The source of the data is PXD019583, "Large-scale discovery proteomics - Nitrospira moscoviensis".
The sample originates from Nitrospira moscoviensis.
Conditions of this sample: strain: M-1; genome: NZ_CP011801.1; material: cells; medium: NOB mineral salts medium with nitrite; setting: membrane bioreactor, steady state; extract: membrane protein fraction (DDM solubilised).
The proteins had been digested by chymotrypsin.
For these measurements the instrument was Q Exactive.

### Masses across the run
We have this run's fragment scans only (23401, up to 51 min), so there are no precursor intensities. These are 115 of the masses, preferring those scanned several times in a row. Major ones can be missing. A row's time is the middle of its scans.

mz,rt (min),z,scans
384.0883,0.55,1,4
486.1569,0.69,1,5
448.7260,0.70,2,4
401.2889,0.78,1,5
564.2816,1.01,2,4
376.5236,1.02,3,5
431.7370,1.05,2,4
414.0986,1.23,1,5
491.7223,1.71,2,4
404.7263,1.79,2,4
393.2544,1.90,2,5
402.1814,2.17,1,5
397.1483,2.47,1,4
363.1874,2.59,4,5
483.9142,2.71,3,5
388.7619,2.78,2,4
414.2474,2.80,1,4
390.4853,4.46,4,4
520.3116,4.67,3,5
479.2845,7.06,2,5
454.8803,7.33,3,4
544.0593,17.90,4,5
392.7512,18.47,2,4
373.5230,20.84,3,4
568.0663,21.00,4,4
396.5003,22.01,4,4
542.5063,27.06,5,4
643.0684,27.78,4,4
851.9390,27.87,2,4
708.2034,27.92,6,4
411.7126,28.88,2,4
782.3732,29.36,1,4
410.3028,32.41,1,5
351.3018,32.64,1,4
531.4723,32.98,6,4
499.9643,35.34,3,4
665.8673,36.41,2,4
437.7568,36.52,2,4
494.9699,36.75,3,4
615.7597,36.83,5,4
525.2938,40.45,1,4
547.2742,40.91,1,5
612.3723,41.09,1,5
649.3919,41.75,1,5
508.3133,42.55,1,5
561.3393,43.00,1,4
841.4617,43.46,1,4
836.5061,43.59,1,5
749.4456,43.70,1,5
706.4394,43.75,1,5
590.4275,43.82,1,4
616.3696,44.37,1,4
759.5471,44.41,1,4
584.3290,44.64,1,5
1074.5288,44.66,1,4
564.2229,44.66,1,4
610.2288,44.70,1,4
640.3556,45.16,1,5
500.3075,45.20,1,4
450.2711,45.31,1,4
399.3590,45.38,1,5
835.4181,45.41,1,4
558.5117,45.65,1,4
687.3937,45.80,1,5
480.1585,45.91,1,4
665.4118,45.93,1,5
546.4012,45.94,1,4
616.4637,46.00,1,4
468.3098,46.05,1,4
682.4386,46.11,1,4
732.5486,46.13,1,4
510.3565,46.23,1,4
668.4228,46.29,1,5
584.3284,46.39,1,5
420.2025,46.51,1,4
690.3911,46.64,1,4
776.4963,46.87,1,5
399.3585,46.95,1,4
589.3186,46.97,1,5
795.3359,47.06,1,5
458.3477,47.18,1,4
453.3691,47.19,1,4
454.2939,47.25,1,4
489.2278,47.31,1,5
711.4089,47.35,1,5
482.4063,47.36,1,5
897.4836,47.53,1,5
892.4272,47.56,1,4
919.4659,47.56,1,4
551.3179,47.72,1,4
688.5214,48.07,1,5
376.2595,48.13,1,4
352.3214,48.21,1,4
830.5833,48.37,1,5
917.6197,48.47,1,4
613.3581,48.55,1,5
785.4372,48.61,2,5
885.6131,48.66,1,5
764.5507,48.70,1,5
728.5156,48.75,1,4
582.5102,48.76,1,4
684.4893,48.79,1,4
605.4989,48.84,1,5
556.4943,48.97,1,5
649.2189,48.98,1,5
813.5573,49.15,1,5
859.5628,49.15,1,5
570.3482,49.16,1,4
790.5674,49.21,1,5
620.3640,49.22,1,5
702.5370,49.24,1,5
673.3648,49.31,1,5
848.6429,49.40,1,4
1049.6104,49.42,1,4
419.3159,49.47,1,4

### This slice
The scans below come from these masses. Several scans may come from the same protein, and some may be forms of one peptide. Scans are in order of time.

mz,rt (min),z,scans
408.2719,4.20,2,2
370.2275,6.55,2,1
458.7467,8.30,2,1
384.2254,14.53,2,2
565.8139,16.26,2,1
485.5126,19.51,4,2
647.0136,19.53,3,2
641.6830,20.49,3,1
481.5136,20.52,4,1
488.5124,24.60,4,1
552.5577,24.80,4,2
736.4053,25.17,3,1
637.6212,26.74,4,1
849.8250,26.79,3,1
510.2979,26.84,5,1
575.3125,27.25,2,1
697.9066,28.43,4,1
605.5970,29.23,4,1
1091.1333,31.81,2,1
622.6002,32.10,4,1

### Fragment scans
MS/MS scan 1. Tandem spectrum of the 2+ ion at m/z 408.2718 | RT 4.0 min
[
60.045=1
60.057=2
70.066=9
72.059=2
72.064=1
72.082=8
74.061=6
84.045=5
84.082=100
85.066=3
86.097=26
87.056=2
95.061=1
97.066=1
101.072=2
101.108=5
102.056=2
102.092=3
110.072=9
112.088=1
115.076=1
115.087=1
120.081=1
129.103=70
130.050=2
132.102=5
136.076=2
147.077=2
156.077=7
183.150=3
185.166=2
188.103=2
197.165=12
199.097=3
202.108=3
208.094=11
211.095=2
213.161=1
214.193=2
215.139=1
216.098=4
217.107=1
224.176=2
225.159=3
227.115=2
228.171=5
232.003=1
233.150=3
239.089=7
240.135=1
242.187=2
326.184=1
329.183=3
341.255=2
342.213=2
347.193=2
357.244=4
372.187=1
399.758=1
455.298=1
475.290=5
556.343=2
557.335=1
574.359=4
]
Possible peptides: {"KIVKNTL": "firm"}
Source protein: Multifunctional fusion protein (rplJL, A0A0K2G9H7)
Fragment ions: 132.102 (y1); 233.150 (y2); 347.193 (y3); 475.290 (y4); 574.359 (y5); 242.187 (b2); 341.255 (b3); 215.139 (y2-H2O); 329.183 (y3-H2O); 556.343 (y5-H2O); 557.335 (y5-NH3); 224.176 (b2-H2O); 225.159 (b2-NH3); 101.108 (a1); 214.193 (a2); 399.758 (parent-NH3 2+); 342.213 (internal-VKN); 455.298 (internal-IVKN); 72.082 (immonium V); 74.061 (immonium T); 84.082 (immonium K-NH3); 86.097 (immonium L/I); 87.056 (immonium N)

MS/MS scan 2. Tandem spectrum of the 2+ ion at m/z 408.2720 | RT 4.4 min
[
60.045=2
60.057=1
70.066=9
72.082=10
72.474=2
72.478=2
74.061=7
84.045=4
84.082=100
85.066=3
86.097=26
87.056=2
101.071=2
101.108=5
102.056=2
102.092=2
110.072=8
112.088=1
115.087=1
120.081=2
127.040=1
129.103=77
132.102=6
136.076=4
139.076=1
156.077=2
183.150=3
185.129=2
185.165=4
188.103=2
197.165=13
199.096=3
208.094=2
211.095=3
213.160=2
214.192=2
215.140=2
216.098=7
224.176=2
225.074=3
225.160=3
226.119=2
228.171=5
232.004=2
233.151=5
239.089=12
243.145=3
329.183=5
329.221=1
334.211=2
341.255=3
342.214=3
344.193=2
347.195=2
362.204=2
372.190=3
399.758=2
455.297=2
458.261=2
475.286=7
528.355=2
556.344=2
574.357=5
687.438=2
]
Same precursor as scan 1 and at about the same time. Shared peaks include that scan's b3, y1, y2, y3, y4 and y5.
Possible peptides: {"KIVKNTL": "firm"}
Source protein: Multifunctional fusion protein (rplJL, A0A0K2G9H7)
Fragment ions: 132.102 (y1); 233.151 (y2); 347.195 (y3); 475.286 (y4); 574.357 (y5); 687.438 (y6); 341.255 (b3); 215.140 (y2-H2O); 329.183 (y3-H2O); 458.261 (y4-NH3); 556.344 (y5-H2O); 224.176 (b2-H2O); 225.160 (b2-NH3); 334.211 (b6-NH3 2+); 101.108 (a1); 214.192 (a2); 399.758 (parent-NH3 2+); 342.214 (internal-VKN); 344.193 (internal-KNT); 455.297 (internal-IVKN); 72.082 (immonium V); 74.061 (immonium T); 84.082 (immonium K-NH3); 86.097 (immonium L/I); 87.056 (immonium N)

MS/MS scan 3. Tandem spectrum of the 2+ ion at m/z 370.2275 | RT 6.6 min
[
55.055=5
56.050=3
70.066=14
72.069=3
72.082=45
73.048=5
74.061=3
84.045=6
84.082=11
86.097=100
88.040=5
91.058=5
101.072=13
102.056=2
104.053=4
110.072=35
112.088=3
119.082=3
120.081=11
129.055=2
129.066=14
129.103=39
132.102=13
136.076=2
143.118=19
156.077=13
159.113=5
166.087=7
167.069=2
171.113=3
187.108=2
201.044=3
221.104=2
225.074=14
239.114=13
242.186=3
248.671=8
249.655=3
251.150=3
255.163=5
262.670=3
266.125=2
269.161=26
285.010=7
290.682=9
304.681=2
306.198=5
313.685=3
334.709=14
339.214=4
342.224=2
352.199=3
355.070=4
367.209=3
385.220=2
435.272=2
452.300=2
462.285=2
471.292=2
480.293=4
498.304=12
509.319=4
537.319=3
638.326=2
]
Possible peptides: {"AGLKTHL": "fair"}
Source protein: Multifunctional fusion protein (rplJL, A0A0K2G9H7), if the peptide is right
Fragment ions: 132.102 (y1); 269.161 (y2); 498.304 (y4); 249.655 (y4 2+); 306.198 (y5 2+); 334.709 (y6 2+); 129.066 (b2); 471.292 (b5); 304.681 (b6 2+); 251.150 (y2-H2O); 352.199 (y3-H2O); 480.293 (y4-H2O); 101.072 (a2); 143.118 (internal-GL-CO); 171.113 (internal-GL); 221.104 (internal-TH-H2O); 239.114 (internal-TH); 242.186 (internal-LK); 367.209 (internal-KTH); 74.061 (immonium T); 84.082 (immonium K-NH3); 86.097 (immonium L/I); 110.072 (immonium H)

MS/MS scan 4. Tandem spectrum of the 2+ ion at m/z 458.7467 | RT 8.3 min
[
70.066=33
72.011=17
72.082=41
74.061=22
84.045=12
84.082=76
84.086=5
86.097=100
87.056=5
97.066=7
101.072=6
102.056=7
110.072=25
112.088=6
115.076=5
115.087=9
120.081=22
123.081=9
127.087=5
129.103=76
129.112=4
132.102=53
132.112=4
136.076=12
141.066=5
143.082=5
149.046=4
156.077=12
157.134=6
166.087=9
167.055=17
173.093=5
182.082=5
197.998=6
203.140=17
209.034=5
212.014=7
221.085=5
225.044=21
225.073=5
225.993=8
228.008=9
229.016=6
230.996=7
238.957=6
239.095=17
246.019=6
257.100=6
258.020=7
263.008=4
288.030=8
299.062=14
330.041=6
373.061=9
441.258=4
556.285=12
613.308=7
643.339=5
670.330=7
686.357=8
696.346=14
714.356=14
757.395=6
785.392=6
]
Possible peptides: {"AARAADGTAL": "good"}
Source protein: Multifunctional fusion protein (rplJL, A0A0K2G9H7)
Fragment ions: 132.102 (y1); 203.140 (y2); 143.082 (b2); 441.258 (b5); 556.285 (b6); 613.308 (b7); 714.356 (b8); 785.392 (b9); 696.346 (b8-H2O); 115.087 (a2); 686.357 (a8); 757.395 (a9); 74.061 (immonium T); 86.097 (immonium L/I); 112.088 (immonium R-NH3)

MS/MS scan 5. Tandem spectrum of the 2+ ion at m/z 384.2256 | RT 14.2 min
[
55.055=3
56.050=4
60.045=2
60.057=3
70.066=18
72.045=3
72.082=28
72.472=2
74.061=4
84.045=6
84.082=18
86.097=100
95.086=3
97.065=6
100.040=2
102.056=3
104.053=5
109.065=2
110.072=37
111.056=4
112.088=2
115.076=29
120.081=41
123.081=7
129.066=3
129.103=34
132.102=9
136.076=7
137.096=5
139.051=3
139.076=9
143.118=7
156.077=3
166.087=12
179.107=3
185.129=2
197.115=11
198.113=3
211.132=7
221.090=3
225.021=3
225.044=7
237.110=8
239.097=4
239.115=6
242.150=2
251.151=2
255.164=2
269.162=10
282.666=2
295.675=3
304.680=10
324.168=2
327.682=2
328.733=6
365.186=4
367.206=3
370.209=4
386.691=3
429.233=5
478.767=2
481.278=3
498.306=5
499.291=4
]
Possible peptides: {"(+27.99)-AGLKTHL": "tentative"}
Source protein: Multifunctional fusion protein (rplJL, A0A0K2G9H7), if the peptide is right
Fragment ions: 132.102 (y1); 269.162 (y2); 370.209 (y3); 498.306 (y4); 100.040 (b1); 499.291 (b5); 251.151 (y2-H2O); 139.051 (b2-H2O); 481.278 (b5-H2O); 72.045 (a1); 129.066 (a2); 242.150 (a3); 74.061 (immonium T); 84.082 (immonium K-NH3); 86.097 (immonium L/I); 110.072 (immonium H)

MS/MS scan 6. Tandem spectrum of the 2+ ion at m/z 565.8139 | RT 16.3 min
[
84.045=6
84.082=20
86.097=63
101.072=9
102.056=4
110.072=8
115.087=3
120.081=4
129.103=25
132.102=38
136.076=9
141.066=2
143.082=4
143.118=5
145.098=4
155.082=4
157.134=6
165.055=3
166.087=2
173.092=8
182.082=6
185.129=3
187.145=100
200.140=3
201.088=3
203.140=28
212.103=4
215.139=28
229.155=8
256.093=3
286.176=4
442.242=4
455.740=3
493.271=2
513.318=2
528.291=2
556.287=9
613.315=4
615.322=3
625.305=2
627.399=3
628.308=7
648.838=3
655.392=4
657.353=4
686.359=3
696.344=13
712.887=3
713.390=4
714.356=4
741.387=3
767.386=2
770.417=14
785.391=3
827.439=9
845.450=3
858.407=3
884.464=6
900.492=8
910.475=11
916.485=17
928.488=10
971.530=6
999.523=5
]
Compared with scan 4, this peptide measures about 214.13 Da heavier. The peaks in common include that scan's y1 and y2. Shifted by that mass: scan 4's b5 to 655.392 (b7 here), b6 to 770.417 (b8 here), b7 to 827.439 (b9 here), b8 to 928.488 (b10 here), b9 to 999.523 (b11 here).
Possible peptides: {"TLAARAADGTAL": "firm"}
Source protein: Multifunctional fusion protein (rplJL, A0A0K2G9H7)
Fragment ions: 132.102 (y1); 203.140 (y2); 845.450 (y9); 916.485 (y10); 215.139 (b2); 286.176 (b3); 513.318 (b5); 655.392 (b7); 770.417 (b8); 827.439 (b9); 928.488 (b10); 999.523 (b11); 185.129 (y2-H2O); 910.475 (b10-H2O); 455.740 (b10-H2O 2+); 187.145 (a2); 627.399 (a7); 900.492 (a10); 971.530 (a11); 115.087 (internal-AA-CO); 143.082 (internal-AA); 145.098 (internal-TA-CO); 155.082 (internal-TA-H2O); 173.092 (internal-TA); 86.097 (immonium L/I)

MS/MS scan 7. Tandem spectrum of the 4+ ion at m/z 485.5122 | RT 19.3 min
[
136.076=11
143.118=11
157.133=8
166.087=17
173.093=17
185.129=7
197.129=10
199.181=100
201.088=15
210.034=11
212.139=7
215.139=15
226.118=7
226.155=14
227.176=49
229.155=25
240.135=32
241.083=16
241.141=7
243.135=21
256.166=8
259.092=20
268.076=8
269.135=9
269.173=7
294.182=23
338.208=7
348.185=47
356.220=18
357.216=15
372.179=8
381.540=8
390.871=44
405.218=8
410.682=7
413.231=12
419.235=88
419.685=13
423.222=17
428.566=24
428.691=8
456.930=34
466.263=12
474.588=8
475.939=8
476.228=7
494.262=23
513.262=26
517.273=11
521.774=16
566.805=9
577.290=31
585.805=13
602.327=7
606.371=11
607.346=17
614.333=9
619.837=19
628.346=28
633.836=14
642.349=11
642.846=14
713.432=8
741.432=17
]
Possible peptides: {"M(+15.99)KKEEKATAVAELAEKF": "good"}
Source protein: Multifunctional fusion protein (rplJL, A0A0K2G9H7)
Fragment ions: 166.087 (y1); 294.182 (y2); 423.222 (y3); 494.262 (y4); 607.346 (y5); 517.273 (b9 2+); 566.805 (b10 2+); 602.327 (b11 2+); 405.218 (y3-H2O); 212.139 (b2-CH4SO)

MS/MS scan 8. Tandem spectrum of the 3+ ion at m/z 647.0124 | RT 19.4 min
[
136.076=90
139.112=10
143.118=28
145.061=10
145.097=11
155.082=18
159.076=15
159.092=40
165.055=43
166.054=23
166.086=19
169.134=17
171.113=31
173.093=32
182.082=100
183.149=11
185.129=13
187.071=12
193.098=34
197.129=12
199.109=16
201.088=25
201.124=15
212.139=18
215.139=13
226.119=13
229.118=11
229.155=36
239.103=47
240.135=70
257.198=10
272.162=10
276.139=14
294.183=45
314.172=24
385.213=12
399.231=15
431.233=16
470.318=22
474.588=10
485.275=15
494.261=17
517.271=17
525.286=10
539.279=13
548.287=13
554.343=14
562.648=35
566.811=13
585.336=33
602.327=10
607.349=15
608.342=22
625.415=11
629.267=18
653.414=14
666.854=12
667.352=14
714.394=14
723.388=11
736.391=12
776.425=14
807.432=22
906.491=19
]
The same neutral mass as scan 7, at another charge and at about the same time. Shared peaks include that scan's b9 2+, b10 2+, b11 2+, y1, y2, y4 and y5.
Possible peptides: {"M(+15.99)KKEEKATAVAELAEKF": "firm"}
Source protein: Multifunctional fusion protein (rplJL, A0A0K2G9H7)
Fragment ions: 166.086 (y1); 294.183 (y2); 494.261 (y4); 607.349 (y5); 736.391 (y6); 807.432 (y7); 906.491 (y8); 276.139 (b2); 431.233 (b7 2+); 517.271 (b9 2+); 566.811 (b10 2+); 602.327 (b11 2+); 666.854 (b12 2+); 723.388 (b13 2+); 212.139 (b2-CH4SO); 714.394 (b13-H2O 2+); 667.352 (b12 2+ isotope)

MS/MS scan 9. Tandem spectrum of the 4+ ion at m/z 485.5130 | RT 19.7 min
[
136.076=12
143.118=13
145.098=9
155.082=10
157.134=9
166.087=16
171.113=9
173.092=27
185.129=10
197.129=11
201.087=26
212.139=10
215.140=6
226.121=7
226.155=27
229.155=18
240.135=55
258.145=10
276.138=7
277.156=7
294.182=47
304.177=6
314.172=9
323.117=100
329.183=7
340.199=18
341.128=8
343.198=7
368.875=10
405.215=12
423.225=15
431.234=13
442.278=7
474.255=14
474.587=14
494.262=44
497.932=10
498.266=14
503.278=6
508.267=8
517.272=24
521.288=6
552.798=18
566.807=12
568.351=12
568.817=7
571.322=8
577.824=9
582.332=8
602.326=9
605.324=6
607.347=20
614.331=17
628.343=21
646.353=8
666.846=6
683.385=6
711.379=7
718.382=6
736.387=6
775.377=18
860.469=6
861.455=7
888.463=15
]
The same precursor as scan 7 and at about the same time. Shared peaks include that scan's b9 2+, b10 2+, b11 2+, y1, y2, y3, y4 and y5.
Possible peptides: {"M(+15.99)KKEEKATAVAELAEKF": "firm"}
Source protein: Multifunctional fusion protein (rplJL, A0A0K2G9H7)
Fragment ions: 166.087 (y1); 294.182 (y2); 423.225 (y3); 494.262 (y4); 607.347 (y5); 304.177 (y5 2+); 736.387 (y6); 276.138 (b2); 861.455 (b7); 431.234 (b7 2+); 517.272 (b9 2+); 566.807 (b10 2+); 602.326 (b11 2+); 666.846 (b12 2+); 277.156 (y2-NH3); 405.215 (y3-H2O); 718.382 (y6-H2O); 212.139 (b2-CH4SO); 508.267 (b9-H2O 2+); 314.172 (internal-AEL); 329.183 (internal-EKA)
Further peaks fit a co-eluting peptide: TRAIEGM(+15.99)LPKNPL, charge 3, m/z 485.94; its peaks: 229.155 (y2); 343.198 (y3); 442.278 (b4); 571.322 (b5); 628.343 (b6); 775.377 (b7); 888.463 (b8)

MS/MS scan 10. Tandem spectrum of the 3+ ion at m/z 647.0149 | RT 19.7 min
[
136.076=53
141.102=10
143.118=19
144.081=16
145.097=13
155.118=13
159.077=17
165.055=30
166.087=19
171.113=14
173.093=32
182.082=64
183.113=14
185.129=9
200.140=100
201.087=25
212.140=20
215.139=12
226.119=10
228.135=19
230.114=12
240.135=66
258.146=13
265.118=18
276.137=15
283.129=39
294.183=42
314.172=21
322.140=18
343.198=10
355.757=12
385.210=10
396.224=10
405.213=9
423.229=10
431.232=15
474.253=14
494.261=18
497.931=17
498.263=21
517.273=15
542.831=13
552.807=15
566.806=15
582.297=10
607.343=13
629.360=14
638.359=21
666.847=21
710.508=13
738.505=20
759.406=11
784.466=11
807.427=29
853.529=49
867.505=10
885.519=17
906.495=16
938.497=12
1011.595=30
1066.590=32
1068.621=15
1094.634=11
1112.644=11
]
Same neutral mass as scan 9, in a different charge state and at about the same time. The peaks in common include that scan's b9 2+, b10 2+, b12 2+, y1, y2, y3, y4 and y5.
Possible peptides: {"M(+15.99)KKEEKATAVAELAEKF": "firm"}
Source protein: Multifunctional fusion protein (rplJL, A0A0K2G9H7)
Fragment ions: 166.087 (y1); 294.183 (y2); 423.229 (y3); 494.261 (y4); 607.343 (y5); 807.427 (y7); 906.495 (y8); 276.137 (b2); 431.232 (b7 2+); 517.273 (b9 2+); 566.806 (b10 2+); 666.847 (b12 2+); 405.213 (y3-H2O); 759.406 (y14-H2O 2+); 212.140 (b2-CH4SO)

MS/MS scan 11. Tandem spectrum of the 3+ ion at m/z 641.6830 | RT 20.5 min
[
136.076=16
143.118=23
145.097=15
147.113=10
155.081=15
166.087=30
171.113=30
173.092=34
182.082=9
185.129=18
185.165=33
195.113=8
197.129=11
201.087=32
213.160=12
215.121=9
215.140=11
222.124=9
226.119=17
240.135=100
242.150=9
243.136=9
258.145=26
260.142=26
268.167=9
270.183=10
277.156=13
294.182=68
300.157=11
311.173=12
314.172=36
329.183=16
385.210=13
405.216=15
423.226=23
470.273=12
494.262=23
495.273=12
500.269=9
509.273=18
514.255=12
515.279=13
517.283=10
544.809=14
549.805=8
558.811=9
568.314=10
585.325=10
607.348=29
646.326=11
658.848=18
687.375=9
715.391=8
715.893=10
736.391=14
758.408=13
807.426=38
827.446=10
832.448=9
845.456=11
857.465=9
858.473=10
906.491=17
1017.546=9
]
Against scan 8, this peptide measures about 15.99 Da lighter. Shared peaks include scan 8's y1, y2, y4, y5, y6, y7 and y8. Moved by the same mass, divided by the ion's charge: that scan's b2 to 260.142, b9 2+ to 509.273, b10 2+ to 558.811, b12 2+ to 658.848, b13 2+ to 715.391.
Possible peptides: {"MKKEEKATAVAELAEKF": "firm"}
Source protein: Multifunctional fusion protein (rplJL, A0A0K2G9H7)
Fragment ions: 166.087 (y1); 294.182 (y2); 423.226 (y3); 494.262 (y4); 607.348 (y5); 736.391 (y6); 807.426 (y7); 906.491 (y8); 832.448 (y15 2+); 260.142 (b2); 517.283 (b4); 646.326 (b5); 845.456 (b7); 1017.546 (b9); 509.273 (b9 2+); 558.811 (b10 2+); 658.848 (b12 2+); 715.391 (b13 2+); 277.156 (y2-NH3); 405.216 (y3-H2O); 827.446 (b7-H2O); 500.269 (b9-H2O 2+); 549.805 (b10-H2O 2+); 585.325 (b11-H2O 2+); 242.150 (internal-AVA); 300.157 (internal-VAE); 311.173 (internal-EKA-H2O); 314.172 (internal-AEL); 329.183 (internal-EKA); 385.210 (internal-AELA); 515.279 (internal-KKEE); 715.893 (b13 2+ isotope)

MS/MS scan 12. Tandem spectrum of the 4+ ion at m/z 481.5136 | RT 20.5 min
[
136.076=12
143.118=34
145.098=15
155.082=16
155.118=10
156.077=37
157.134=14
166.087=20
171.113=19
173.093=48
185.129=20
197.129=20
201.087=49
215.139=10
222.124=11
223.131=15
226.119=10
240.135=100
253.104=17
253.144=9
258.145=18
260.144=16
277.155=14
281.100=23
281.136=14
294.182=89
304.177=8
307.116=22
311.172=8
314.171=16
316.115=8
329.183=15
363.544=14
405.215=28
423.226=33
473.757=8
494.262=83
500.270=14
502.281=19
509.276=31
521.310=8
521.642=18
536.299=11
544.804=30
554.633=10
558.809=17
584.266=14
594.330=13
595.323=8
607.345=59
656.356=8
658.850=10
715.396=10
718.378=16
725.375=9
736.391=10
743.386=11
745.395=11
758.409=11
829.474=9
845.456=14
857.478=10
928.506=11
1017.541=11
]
The same neutral mass as scan 11, in a different charge state and at about the same time. The peaks in common include scan 11's b12 2+, b13 2+, y1, y2, y3, y4, y5 and y6.
Possible peptides: {"MKKEEKATAVAELAEKF": "firm"}
Source protein: Multifunctional fusion protein (rplJL, A0A0K2G9H7)
Fragment ions: 166.087 (y1); 294.182 (y2); 423.226 (y3); 494.262 (y4); 607.345 (y5); 304.177 (y5 2+); 736.391 (y6); 260.144 (b2); 845.456 (b7); 473.757 (b8 2+); 1017.541 (b9); 509.276 (b9 2+); 558.809 (b10 2+); 594.330 (b11 2+); 658.850 (b12 2+); 715.396 (b13 2+); 277.155 (y2-NH3); 405.215 (y3-H2O); 718.378 (y6-H2O); 500.270 (b9-H2O 2+); 311.172 (internal-EKA-H2O); 314.171 (internal-AEL); 329.183 (internal-EKA)

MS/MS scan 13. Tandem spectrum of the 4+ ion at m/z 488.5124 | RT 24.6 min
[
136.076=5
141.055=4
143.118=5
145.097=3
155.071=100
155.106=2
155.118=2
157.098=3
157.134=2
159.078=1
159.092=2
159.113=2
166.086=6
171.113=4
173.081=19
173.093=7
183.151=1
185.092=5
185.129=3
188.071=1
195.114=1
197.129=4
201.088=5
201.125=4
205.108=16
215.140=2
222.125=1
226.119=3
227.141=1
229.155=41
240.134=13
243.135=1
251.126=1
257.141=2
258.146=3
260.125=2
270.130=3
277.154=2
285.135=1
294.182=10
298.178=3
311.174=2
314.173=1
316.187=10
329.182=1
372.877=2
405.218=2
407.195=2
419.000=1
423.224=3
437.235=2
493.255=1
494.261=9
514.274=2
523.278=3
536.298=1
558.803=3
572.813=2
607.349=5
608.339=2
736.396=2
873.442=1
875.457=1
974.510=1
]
Possible peptides: {"(+27.99)-MKKEEKATAVAELAEKF": "speculative"}
Source protein: Multifunctional fusion protein (rplJL, A0A0K2G9H7), if the peptide is right
Fragment ions: 166.086 (y1); 294.182 (y2); 423.224 (y3); 494.261 (y4); 607.349 (y5); 736.396 (y6); 873.442 (b7); 437.235 (b7 2+); 974.510 (b8); 523.278 (b9 2+); 572.813 (b10 2+); 608.339 (b11 2+); 277.154 (y2-NH3); 405.218 (y3-H2O); 270.130 (b2-H2O); 514.274 (b9-H2O 2+)

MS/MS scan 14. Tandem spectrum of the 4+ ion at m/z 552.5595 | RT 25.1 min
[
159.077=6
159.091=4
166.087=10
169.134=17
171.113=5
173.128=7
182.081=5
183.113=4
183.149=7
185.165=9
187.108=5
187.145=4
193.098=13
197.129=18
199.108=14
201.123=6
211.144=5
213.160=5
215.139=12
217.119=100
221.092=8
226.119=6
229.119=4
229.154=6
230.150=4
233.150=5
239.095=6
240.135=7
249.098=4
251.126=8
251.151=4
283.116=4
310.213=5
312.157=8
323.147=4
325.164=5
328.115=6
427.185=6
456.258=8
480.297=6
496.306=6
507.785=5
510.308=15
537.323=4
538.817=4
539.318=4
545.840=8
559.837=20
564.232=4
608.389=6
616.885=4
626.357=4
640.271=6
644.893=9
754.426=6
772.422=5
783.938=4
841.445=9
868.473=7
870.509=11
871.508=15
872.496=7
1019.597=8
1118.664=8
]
Possible peptides: {"KTHLKGPTGVVIGYDDPVLPT": "good"}
Source protein: Multifunctional fusion protein (rplJL, A0A0K2G9H7)
Fragment ions: 217.119 (y2); 230.150 (b2); 480.297 (b4); 608.389 (b5); 1019.597 (b10); 510.308 (b10 2+); 1118.664 (b11); 559.837 (b11 2+); 644.893 (b13 2+); 783.938 (b15 2+); 841.445 (b16 2+); 199.108 (y2-H2O); 310.213 (internal-PVL); 312.157 (internal-DPV); 328.115 (internal-DDP); 427.185 (internal-DDPV)

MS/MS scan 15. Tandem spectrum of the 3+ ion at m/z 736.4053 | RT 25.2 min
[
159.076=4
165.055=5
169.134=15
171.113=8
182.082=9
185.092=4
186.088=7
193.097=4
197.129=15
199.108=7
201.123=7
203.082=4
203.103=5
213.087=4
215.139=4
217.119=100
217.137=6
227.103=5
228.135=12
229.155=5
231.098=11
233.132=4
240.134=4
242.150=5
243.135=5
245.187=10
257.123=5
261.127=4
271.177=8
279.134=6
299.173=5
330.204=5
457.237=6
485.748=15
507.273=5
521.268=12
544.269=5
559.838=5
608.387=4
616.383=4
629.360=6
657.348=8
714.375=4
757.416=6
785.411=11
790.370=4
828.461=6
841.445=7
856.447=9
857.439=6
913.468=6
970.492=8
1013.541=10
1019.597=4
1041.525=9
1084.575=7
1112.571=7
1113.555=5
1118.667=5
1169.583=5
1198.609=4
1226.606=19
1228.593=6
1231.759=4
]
Same neutral mass as scan 14, in a different charge state and at about the same time. The peaks in common include that scan's b5, b10, b11, b11 2+, b16 2+ and y2.
Possible peptides: {"KTHLKGPTGVVIGYDDPVLPT": "good"}
Source protein: Multifunctional fusion protein (rplJL, A0A0K2G9H7)
Fragment ions: 217.119 (y2); 330.204 (y3); 608.387 (b5); 1019.597 (b10); 1118.667 (b11); 559.838 (b11 2+); 1231.759 (b12); 616.383 (b12 2+); 841.445 (b16 2+); 199.108 (y2-H2O)

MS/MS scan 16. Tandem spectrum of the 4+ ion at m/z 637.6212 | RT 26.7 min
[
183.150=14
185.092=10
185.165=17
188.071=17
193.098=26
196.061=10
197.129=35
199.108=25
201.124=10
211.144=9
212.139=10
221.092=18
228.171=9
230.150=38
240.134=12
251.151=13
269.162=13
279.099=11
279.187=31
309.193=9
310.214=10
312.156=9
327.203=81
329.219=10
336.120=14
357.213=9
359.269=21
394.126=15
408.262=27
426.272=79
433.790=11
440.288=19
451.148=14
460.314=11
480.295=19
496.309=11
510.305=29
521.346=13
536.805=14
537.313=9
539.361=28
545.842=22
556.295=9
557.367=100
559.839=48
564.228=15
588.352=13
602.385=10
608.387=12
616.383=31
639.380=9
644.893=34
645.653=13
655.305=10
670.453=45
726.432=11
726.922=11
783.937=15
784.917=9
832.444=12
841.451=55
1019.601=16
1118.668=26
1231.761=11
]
Against scan 14, this peptide measures about 340.25 Da heavier. Shared peaks include that scan's b5, b10, b10 2+, b11, b11 2+, b13 2+, b15 2+ and b16 2+. Shifted by that mass: scan 14's y2 to 557.367 (y5 here).
Possible peptides: {"KTHLKGPTGVVIGYDDPVLPTKVL": "firm"}
Source protein: Multifunctional fusion protein (rplJL, A0A0K2G9H7)
Fragment ions: 359.269 (y3); 460.314 (y4); 557.367 (y5); 279.187 (y5 2+); 670.453 (y6); 433.790 (y8 2+); 230.150 (b2); 480.295 (b4); 608.387 (b5); 1019.601 (b10); 510.305 (b10 2+); 1118.668 (b11); 559.839 (b11 2+); 1231.761 (b12); 616.383 (b12 2+); 644.893 (b13 2+); 726.432 (b14 2+); 783.937 (b15 2+); 841.451 (b16 2+); 539.361 (y5-H2O); 212.139 (b2-H2O); 832.444 (b16-H2O 2+); 183.150 (internal-LP-CO); 193.098 (internal-GY-CO); 197.129 (internal-PV); 199.108 (internal-PT); 211.144 (internal-LP); 221.092 (internal-GY); 228.171 (internal-KV); 251.151 (internal-HL); 279.099 (internal-YD); 309.193 (internal-PTK-H2O); 310.214 (internal-PVL); 312.156 (internal-DPV); 327.203 (internal-PTK); 329.219 (internal-TKV); 336.120 (internal-GYD); 357.213 (internal-TGVV); 394.126 (internal-YDD); 426.272 (internal-PTKV); 440.288 (internal-LPTK); 451.148 (internal-GYDD)

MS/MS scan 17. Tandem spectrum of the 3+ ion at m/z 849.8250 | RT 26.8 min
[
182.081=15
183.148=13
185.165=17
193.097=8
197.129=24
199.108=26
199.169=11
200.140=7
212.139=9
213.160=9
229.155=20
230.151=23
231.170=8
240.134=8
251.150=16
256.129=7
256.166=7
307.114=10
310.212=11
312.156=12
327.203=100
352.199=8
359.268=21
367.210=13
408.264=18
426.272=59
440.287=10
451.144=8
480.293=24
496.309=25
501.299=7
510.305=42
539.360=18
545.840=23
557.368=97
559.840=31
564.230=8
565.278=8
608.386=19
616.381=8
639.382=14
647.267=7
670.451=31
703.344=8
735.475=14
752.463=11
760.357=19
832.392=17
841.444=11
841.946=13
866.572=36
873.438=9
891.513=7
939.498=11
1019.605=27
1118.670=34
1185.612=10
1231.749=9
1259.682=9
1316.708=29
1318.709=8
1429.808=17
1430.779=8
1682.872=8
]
The same neutral mass as scan 16, in a different charge state and at about the same time. The peaks in common include that scan's b11, b11 2+, b12, b12 2+, b16 2+, y3, y5 and y6.
Possible peptides: {"KTHLKGPTGVVIGYDDPVLPTKVL": "firm"}
Source protein: Multifunctional fusion protein (rplJL, A0A0K2G9H7)
Fragment ions: 231.170 (y2); 359.268 (y3); 557.368 (y5); 670.451 (y6); 866.572 (y8); 1259.682 (y11); 1316.708 (y12); 1429.808 (y13); 230.151 (b2); 367.210 (b3); 480.293 (b4); 608.386 (b5); 1019.605 (b10); 510.305 (b10 2+); 1118.670 (b11); 559.840 (b11 2+); 1231.749 (b12); 616.381 (b12 2+); 841.444 (b16 2+); 939.498 (b18 2+); 213.160 (y2-H2O); 539.360 (y5-H2O); 212.139 (b2-H2O); 501.299 (b10-H2O 2+); 197.129 (internal-PV); 199.108 (internal-PT); 251.150 (internal-HL); 256.129 (internal-GPT); 256.166 (internal-GVV); 310.212 (internal-PVL); 312.156 (internal-DPV); 327.203 (internal-PTK); 352.199 (internal-THL); 426.272 (internal-PTKV); 440.287 (internal-LPTK); 451.144 (internal-GYDD); 841.946 (b16 2+ isotope)

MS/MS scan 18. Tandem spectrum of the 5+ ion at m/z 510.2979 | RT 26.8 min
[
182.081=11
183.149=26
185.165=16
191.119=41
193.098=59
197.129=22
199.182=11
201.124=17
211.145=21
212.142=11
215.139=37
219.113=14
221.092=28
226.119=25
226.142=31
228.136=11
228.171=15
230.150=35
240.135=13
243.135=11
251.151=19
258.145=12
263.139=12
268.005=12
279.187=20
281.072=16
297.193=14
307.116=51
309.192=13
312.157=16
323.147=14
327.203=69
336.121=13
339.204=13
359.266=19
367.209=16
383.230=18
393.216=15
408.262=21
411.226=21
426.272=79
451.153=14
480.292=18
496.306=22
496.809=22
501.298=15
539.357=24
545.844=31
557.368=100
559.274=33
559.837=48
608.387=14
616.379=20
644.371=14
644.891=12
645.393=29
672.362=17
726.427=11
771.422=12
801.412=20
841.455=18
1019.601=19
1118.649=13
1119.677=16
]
Same neutral mass as scan 17, at another charge and at about the same time. Shared peaks include scan 17's b4, b5, b10, b11 2+, b12 2+, b16 2+, y3 and y5.
Possible peptides: {"KTHLKGPTGVVIGYDDPVLPTKVL": "firm"}
Source protein: Multifunctional fusion protein (rplJL, A0A0K2G9H7)
Fragment ions: 359.266 (y3); 557.368 (y5); 279.187 (y5 2+); 230.150 (b2); 367.209 (b3); 480.292 (b4); 608.387 (b5); 1019.601 (b10); 559.837 (b11 2+); 616.379 (b12 2+); 644.891 (b13 2+); 726.427 (b14 2+); 841.455 (b16 2+); 539.357 (y5-H2O); 212.142 (b2-H2O); 501.298 (b10-H2O 2+); 240.135 (internal-TGV-H2O); 258.145 (internal-TGV); 309.192 (internal-PTK-H2O); 312.157 (internal-DPV); 327.203 (internal-PTK); 336.121 (internal-GYD); 426.272 (internal-PTKV)

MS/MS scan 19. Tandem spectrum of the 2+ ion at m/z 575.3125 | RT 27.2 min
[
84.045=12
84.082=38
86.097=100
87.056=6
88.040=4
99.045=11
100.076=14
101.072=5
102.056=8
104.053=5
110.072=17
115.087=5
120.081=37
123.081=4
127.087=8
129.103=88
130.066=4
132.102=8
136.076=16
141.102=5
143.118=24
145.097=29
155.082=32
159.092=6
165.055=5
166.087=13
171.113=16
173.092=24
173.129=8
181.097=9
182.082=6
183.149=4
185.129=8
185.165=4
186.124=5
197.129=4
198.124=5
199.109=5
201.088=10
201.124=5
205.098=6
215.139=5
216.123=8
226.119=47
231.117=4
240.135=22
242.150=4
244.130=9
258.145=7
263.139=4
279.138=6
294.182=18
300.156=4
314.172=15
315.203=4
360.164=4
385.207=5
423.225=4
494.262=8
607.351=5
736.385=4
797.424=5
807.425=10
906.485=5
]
Compared with scan 12, the neutral mass is about 773.41 Da lighter. Shared peaks include that scan's y1, y2, y3, y4, y5 and y6. Shifted by that mass: scan 12's b9 to 244.130 (b3 here).
Possible peptides: {"ATAVAELAEKF": "firm"}
Source protein: Multifunctional fusion protein (rplJL, A0A0K2G9H7)
Fragment ions: 166.087 (y1); 294.182 (y2); 423.225 (y3); 494.262 (y4); 607.351 (y5); 736.385 (y6); 807.425 (y7); 173.092 (b2); 244.130 (b3); 155.082 (b2-H2O); 226.119 (b3-H2O); 145.097 (a2); 143.118 (internal-AV-CO); 171.113 (internal-AV); 185.129 (internal-LA); 201.088 (internal-AE); 240.135 (internal-EK-H2O); 242.150 (internal-AVA); 258.145 (internal-EK); 300.156 (internal-VAE); 314.172 (internal-AEL); 385.207 (internal-AELA); 84.045 (immonium E-H2O); 84.082 (immonium K-NH3); 86.097 (immonium L/I); 102.056 (immonium E); 120.081 (immonium F)

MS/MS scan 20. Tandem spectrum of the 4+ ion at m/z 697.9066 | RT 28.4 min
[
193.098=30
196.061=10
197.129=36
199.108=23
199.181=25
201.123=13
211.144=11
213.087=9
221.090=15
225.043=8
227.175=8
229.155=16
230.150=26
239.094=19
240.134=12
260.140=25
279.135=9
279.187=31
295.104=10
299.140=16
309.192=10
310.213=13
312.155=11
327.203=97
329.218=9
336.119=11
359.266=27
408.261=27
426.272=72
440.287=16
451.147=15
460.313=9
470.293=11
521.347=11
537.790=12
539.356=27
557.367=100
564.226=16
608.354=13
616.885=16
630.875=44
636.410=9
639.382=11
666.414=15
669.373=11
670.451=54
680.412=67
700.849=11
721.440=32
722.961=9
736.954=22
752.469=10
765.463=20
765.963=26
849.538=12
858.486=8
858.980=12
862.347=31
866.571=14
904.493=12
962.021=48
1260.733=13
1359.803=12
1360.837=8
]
Against scan 16, this peptide measures about 241.14 Da heavier. Shared peaks include scan 16's y3, y4, y5, y5 2+ and y6. Moved by the same mass, divided by the ion's charge: that scan's b4 to 721.440 (b7 here), b5 to 849.538 (b8 here), b10 to 1260.733 (b13 here), b10 2+ to 630.875 (b13 2+ here), b11 to 1359.803 (b14 here).
Possible peptides: {"AGLKTHLKGPTGVVIGYDDPVLPTKVL": "firm"}
Source protein: Multifunctional fusion protein (rplJL, A0A0K2G9H7)
Fragment ions: 359.266 (y3); 460.313 (y4); 557.367 (y5); 279.187 (y5 2+); 670.451 (y6); 866.571 (y8); 608.354 (b6); 721.440 (b7); 849.538 (b8); 1260.733 (b13); 630.875 (b13 2+); 1359.803 (b14); 680.412 (b14 2+); 736.954 (b15 2+); 765.463 (b16 2+); 962.021 (b19 2+); 539.356 (y5-H2O); 197.129 (internal-PV); 199.108 (internal-PT); 211.144 (internal-LP); 213.087 (internal-DP); 230.150 (internal-KT); 309.192 (internal-PTK-H2O); 310.213 (internal-PVL); 312.155 (internal-DPV); 327.203 (internal-PTK); 329.218 (internal-TKV); 336.119 (internal-GYD); 426.272 (internal-PTKV); 440.287 (internal-LPTK); 451.147 (internal-GYDD); 636.410 (internal-PVLPTK); 765.963 (b16 2+ isotope)

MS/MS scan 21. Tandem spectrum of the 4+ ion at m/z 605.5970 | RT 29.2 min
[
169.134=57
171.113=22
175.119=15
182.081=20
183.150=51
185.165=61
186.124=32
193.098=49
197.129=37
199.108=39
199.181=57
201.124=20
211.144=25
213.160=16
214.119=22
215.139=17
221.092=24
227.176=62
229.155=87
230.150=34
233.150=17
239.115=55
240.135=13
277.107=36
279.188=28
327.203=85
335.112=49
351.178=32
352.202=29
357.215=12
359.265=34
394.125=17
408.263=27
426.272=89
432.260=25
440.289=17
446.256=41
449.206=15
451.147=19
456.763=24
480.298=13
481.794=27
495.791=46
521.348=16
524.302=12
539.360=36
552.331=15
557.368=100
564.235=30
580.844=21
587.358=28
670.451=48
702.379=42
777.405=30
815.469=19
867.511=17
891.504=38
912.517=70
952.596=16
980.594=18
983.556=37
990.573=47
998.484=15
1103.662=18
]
Relative to scan 18, the neutral mass is about 128.09 Da lighter. Shared peaks include that scan's y3, y5 and y5 2+. Moved by the same mass, divided by the ion's charge: scan 18's b3 to 239.115 (b2 here), b4 to 352.202 (b3 here), b5 to 480.298 (b4 here), b10 to 891.504 (b9 here), b11 2+ to 495.791 (b10 2+ here).
Possible peptides: {"THLKGPTGVVIGYDDPVLPTKVL": "firm"}
Source protein: Multifunctional fusion protein (rplJL, A0A0K2G9H7)
Fragment ions: 359.265 (y3); 557.368 (y5); 279.188 (y5 2+); 670.451 (y6); 239.115 (b2); 352.202 (b3); 480.298 (b4); 891.504 (b9); 446.256 (b9 2+); 990.573 (b10); 495.791 (b10 2+); 1103.662 (b11); 552.331 (b11 2+); 580.844 (b12 2+); 777.405 (b15 2+); 213.160 (y2-H2O); 539.360 (y5-H2O); 327.203 (internal-PTK); 357.215 (internal-TGVV); 394.125 (internal-YDD); 426.272 (internal-PTKV); 440.289 (internal-LPTK); 449.206 (internal-IGYD); 451.147 (internal-GYDD)

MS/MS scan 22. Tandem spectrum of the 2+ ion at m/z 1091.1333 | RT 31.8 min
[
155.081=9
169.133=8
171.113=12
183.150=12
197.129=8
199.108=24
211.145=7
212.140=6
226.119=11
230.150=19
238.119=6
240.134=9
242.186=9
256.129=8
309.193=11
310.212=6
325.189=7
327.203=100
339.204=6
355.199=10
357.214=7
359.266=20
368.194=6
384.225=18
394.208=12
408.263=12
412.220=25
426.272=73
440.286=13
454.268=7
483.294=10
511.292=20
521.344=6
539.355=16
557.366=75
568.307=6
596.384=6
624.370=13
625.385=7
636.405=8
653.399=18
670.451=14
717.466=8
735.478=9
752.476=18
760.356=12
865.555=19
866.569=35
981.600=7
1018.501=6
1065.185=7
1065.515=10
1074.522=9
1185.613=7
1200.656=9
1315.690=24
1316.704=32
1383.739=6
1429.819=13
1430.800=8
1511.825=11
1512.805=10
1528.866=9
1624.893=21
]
Against scan 21, the neutral mass is about 238.11 Da lighter. Recurring here: scan 21's y3, y5 and y6. Shifted by that mass: that scan's b4 to 242.186 (b2 here), b9 to 653.399 (b7 here), b10 to 752.476 (b8 here), b11 to 865.555 (b9 here).
Possible peptides: {"LKGPTGVVIGYDDPVLPTKVL": "good"}
Source protein: Multifunctional fusion protein (rplJL, A0A0K2G9H7)
Fragment ions: 359.266 (y3); 557.366 (y5); 670.451 (y6); 866.569 (y8); 981.600 (y9); 1316.704 (y12); 1528.866 (y14); 242.186 (b2); 653.399 (b7); 752.476 (b8); 865.555 (b9); 1200.656 (b12); 1315.690 (b13); 1511.825 (b15); 1624.893 (b16); 539.355 (y5-H2O); 238.119 (internal-GPT-H2O); 256.129 (internal-GPT); 309.193 (internal-PTK-H2O); 310.212 (internal-PVL); 327.203 (internal-PTK); 355.199 (internal-PTGV); 357.214 (internal-TGVV); 384.225 (internal-KGPT); 426.272 (internal-PTKV); 440.286 (internal-LPTK); 454.268 (internal-PTGVV); 636.405 (internal-PVLPTK)

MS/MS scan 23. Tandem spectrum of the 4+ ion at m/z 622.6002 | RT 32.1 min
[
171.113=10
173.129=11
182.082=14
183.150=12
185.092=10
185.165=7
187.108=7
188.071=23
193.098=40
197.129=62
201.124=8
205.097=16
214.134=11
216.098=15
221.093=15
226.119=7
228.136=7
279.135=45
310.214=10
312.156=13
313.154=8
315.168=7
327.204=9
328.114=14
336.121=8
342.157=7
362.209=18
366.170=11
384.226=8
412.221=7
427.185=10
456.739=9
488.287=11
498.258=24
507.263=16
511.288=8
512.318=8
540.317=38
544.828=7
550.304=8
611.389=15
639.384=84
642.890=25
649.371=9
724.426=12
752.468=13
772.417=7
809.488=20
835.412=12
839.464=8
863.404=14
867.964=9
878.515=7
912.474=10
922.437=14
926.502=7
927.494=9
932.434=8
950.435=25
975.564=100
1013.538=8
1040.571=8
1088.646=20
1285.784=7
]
Possible peptides: {"KGPTGVVIGYDDPVLPTKVLRDF picked at isotope +1": "firm"}
Source protein: Multifunctional fusion protein (rplJL, A0A0K2G9H7)
Fragment ions: 550.304 (y4); 649.371 (y5); 878.515 (y7); 975.564 (y8); 488.287 (y8 2+); 1088.646 (y9); 544.828 (y9 2+); 642.890 (y11 2+); 867.964 (y15 2+); 384.226 (b4); 540.317 (b6); 639.384 (b7); 752.468 (b8); 809.488 (b9); 512.318 (a6); 611.389 (a7); 310.214 (internal-PVL); 312.156 (internal-DPV); 313.154 (internal-GPTG); 327.204 (internal-PTK); 328.114 (internal-DDP); 336.121 (internal-GYD); 427.185 (internal-DDPV)

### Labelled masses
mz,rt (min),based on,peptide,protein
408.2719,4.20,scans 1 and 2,KIVKNTL,rplJL
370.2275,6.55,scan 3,AGLKTHL (uncertain),"rplJL, if the peptide is right"
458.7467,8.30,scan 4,AARAADGTAL,rplJL
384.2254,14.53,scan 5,(+27.99)-AGLKTHL (uncertain),"rplJL, if the peptide is right"
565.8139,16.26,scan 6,TLAARAADGTAL,rplJL
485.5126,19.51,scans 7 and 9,M(+15.99)KKEEKATAVAELAEKF,rplJL
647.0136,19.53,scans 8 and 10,M(+15.99)KKEEKATAVAELAEKF,rplJL
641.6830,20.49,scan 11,MKKEEKATAVAELAEKF,rplJL
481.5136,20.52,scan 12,MKKEEKATAVAELAEKF,rplJL
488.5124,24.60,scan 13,(+27.99)-MKKEEKATAVAELAEKF (only a guess),"rplJL, if the peptide is right"
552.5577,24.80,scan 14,KTHLKGPTGVVIGYDDPVLPT,rplJL
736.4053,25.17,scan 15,KTHLKGPTGVVIGYDDPVLPT,rplJL
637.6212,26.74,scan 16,KTHLKGPTGVVIGYDDPVLPTKVL,rplJL
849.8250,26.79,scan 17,KTHLKGPTGVVIGYDDPVLPTKVL,rplJL
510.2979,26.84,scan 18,KTHLKGPTGVVIGYDDPVLPTKVL,rplJL
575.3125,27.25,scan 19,ATAVAELAEKF,rplJL
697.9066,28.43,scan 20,AGLKTHLKGPTGVVIGYDDPVLPTKVL,rplJL
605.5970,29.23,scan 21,THLKGPTGVVIGYDDPVLPTKVL,rplJL
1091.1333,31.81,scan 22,LKGPTGVVIGYDDPVLPTKVL,rplJL
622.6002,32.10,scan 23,KGPTGVVIGYDDPVLPTKVLRDF picked at isotope +1,rplJL

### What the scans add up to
- Scans 1, 2, 4, 6, 7, 8, 9, 10, 11, 12, 14, 15, 16, 17, 18, 19, 20, 21, 22 and 23: 11 peptides of Multifunctional fusion protein (rplJL, A0A0K2G9H7). These scans cover residues 1-17 and 51-97 of its 312 residues. Scans 3, 5 and 13 may belong here too.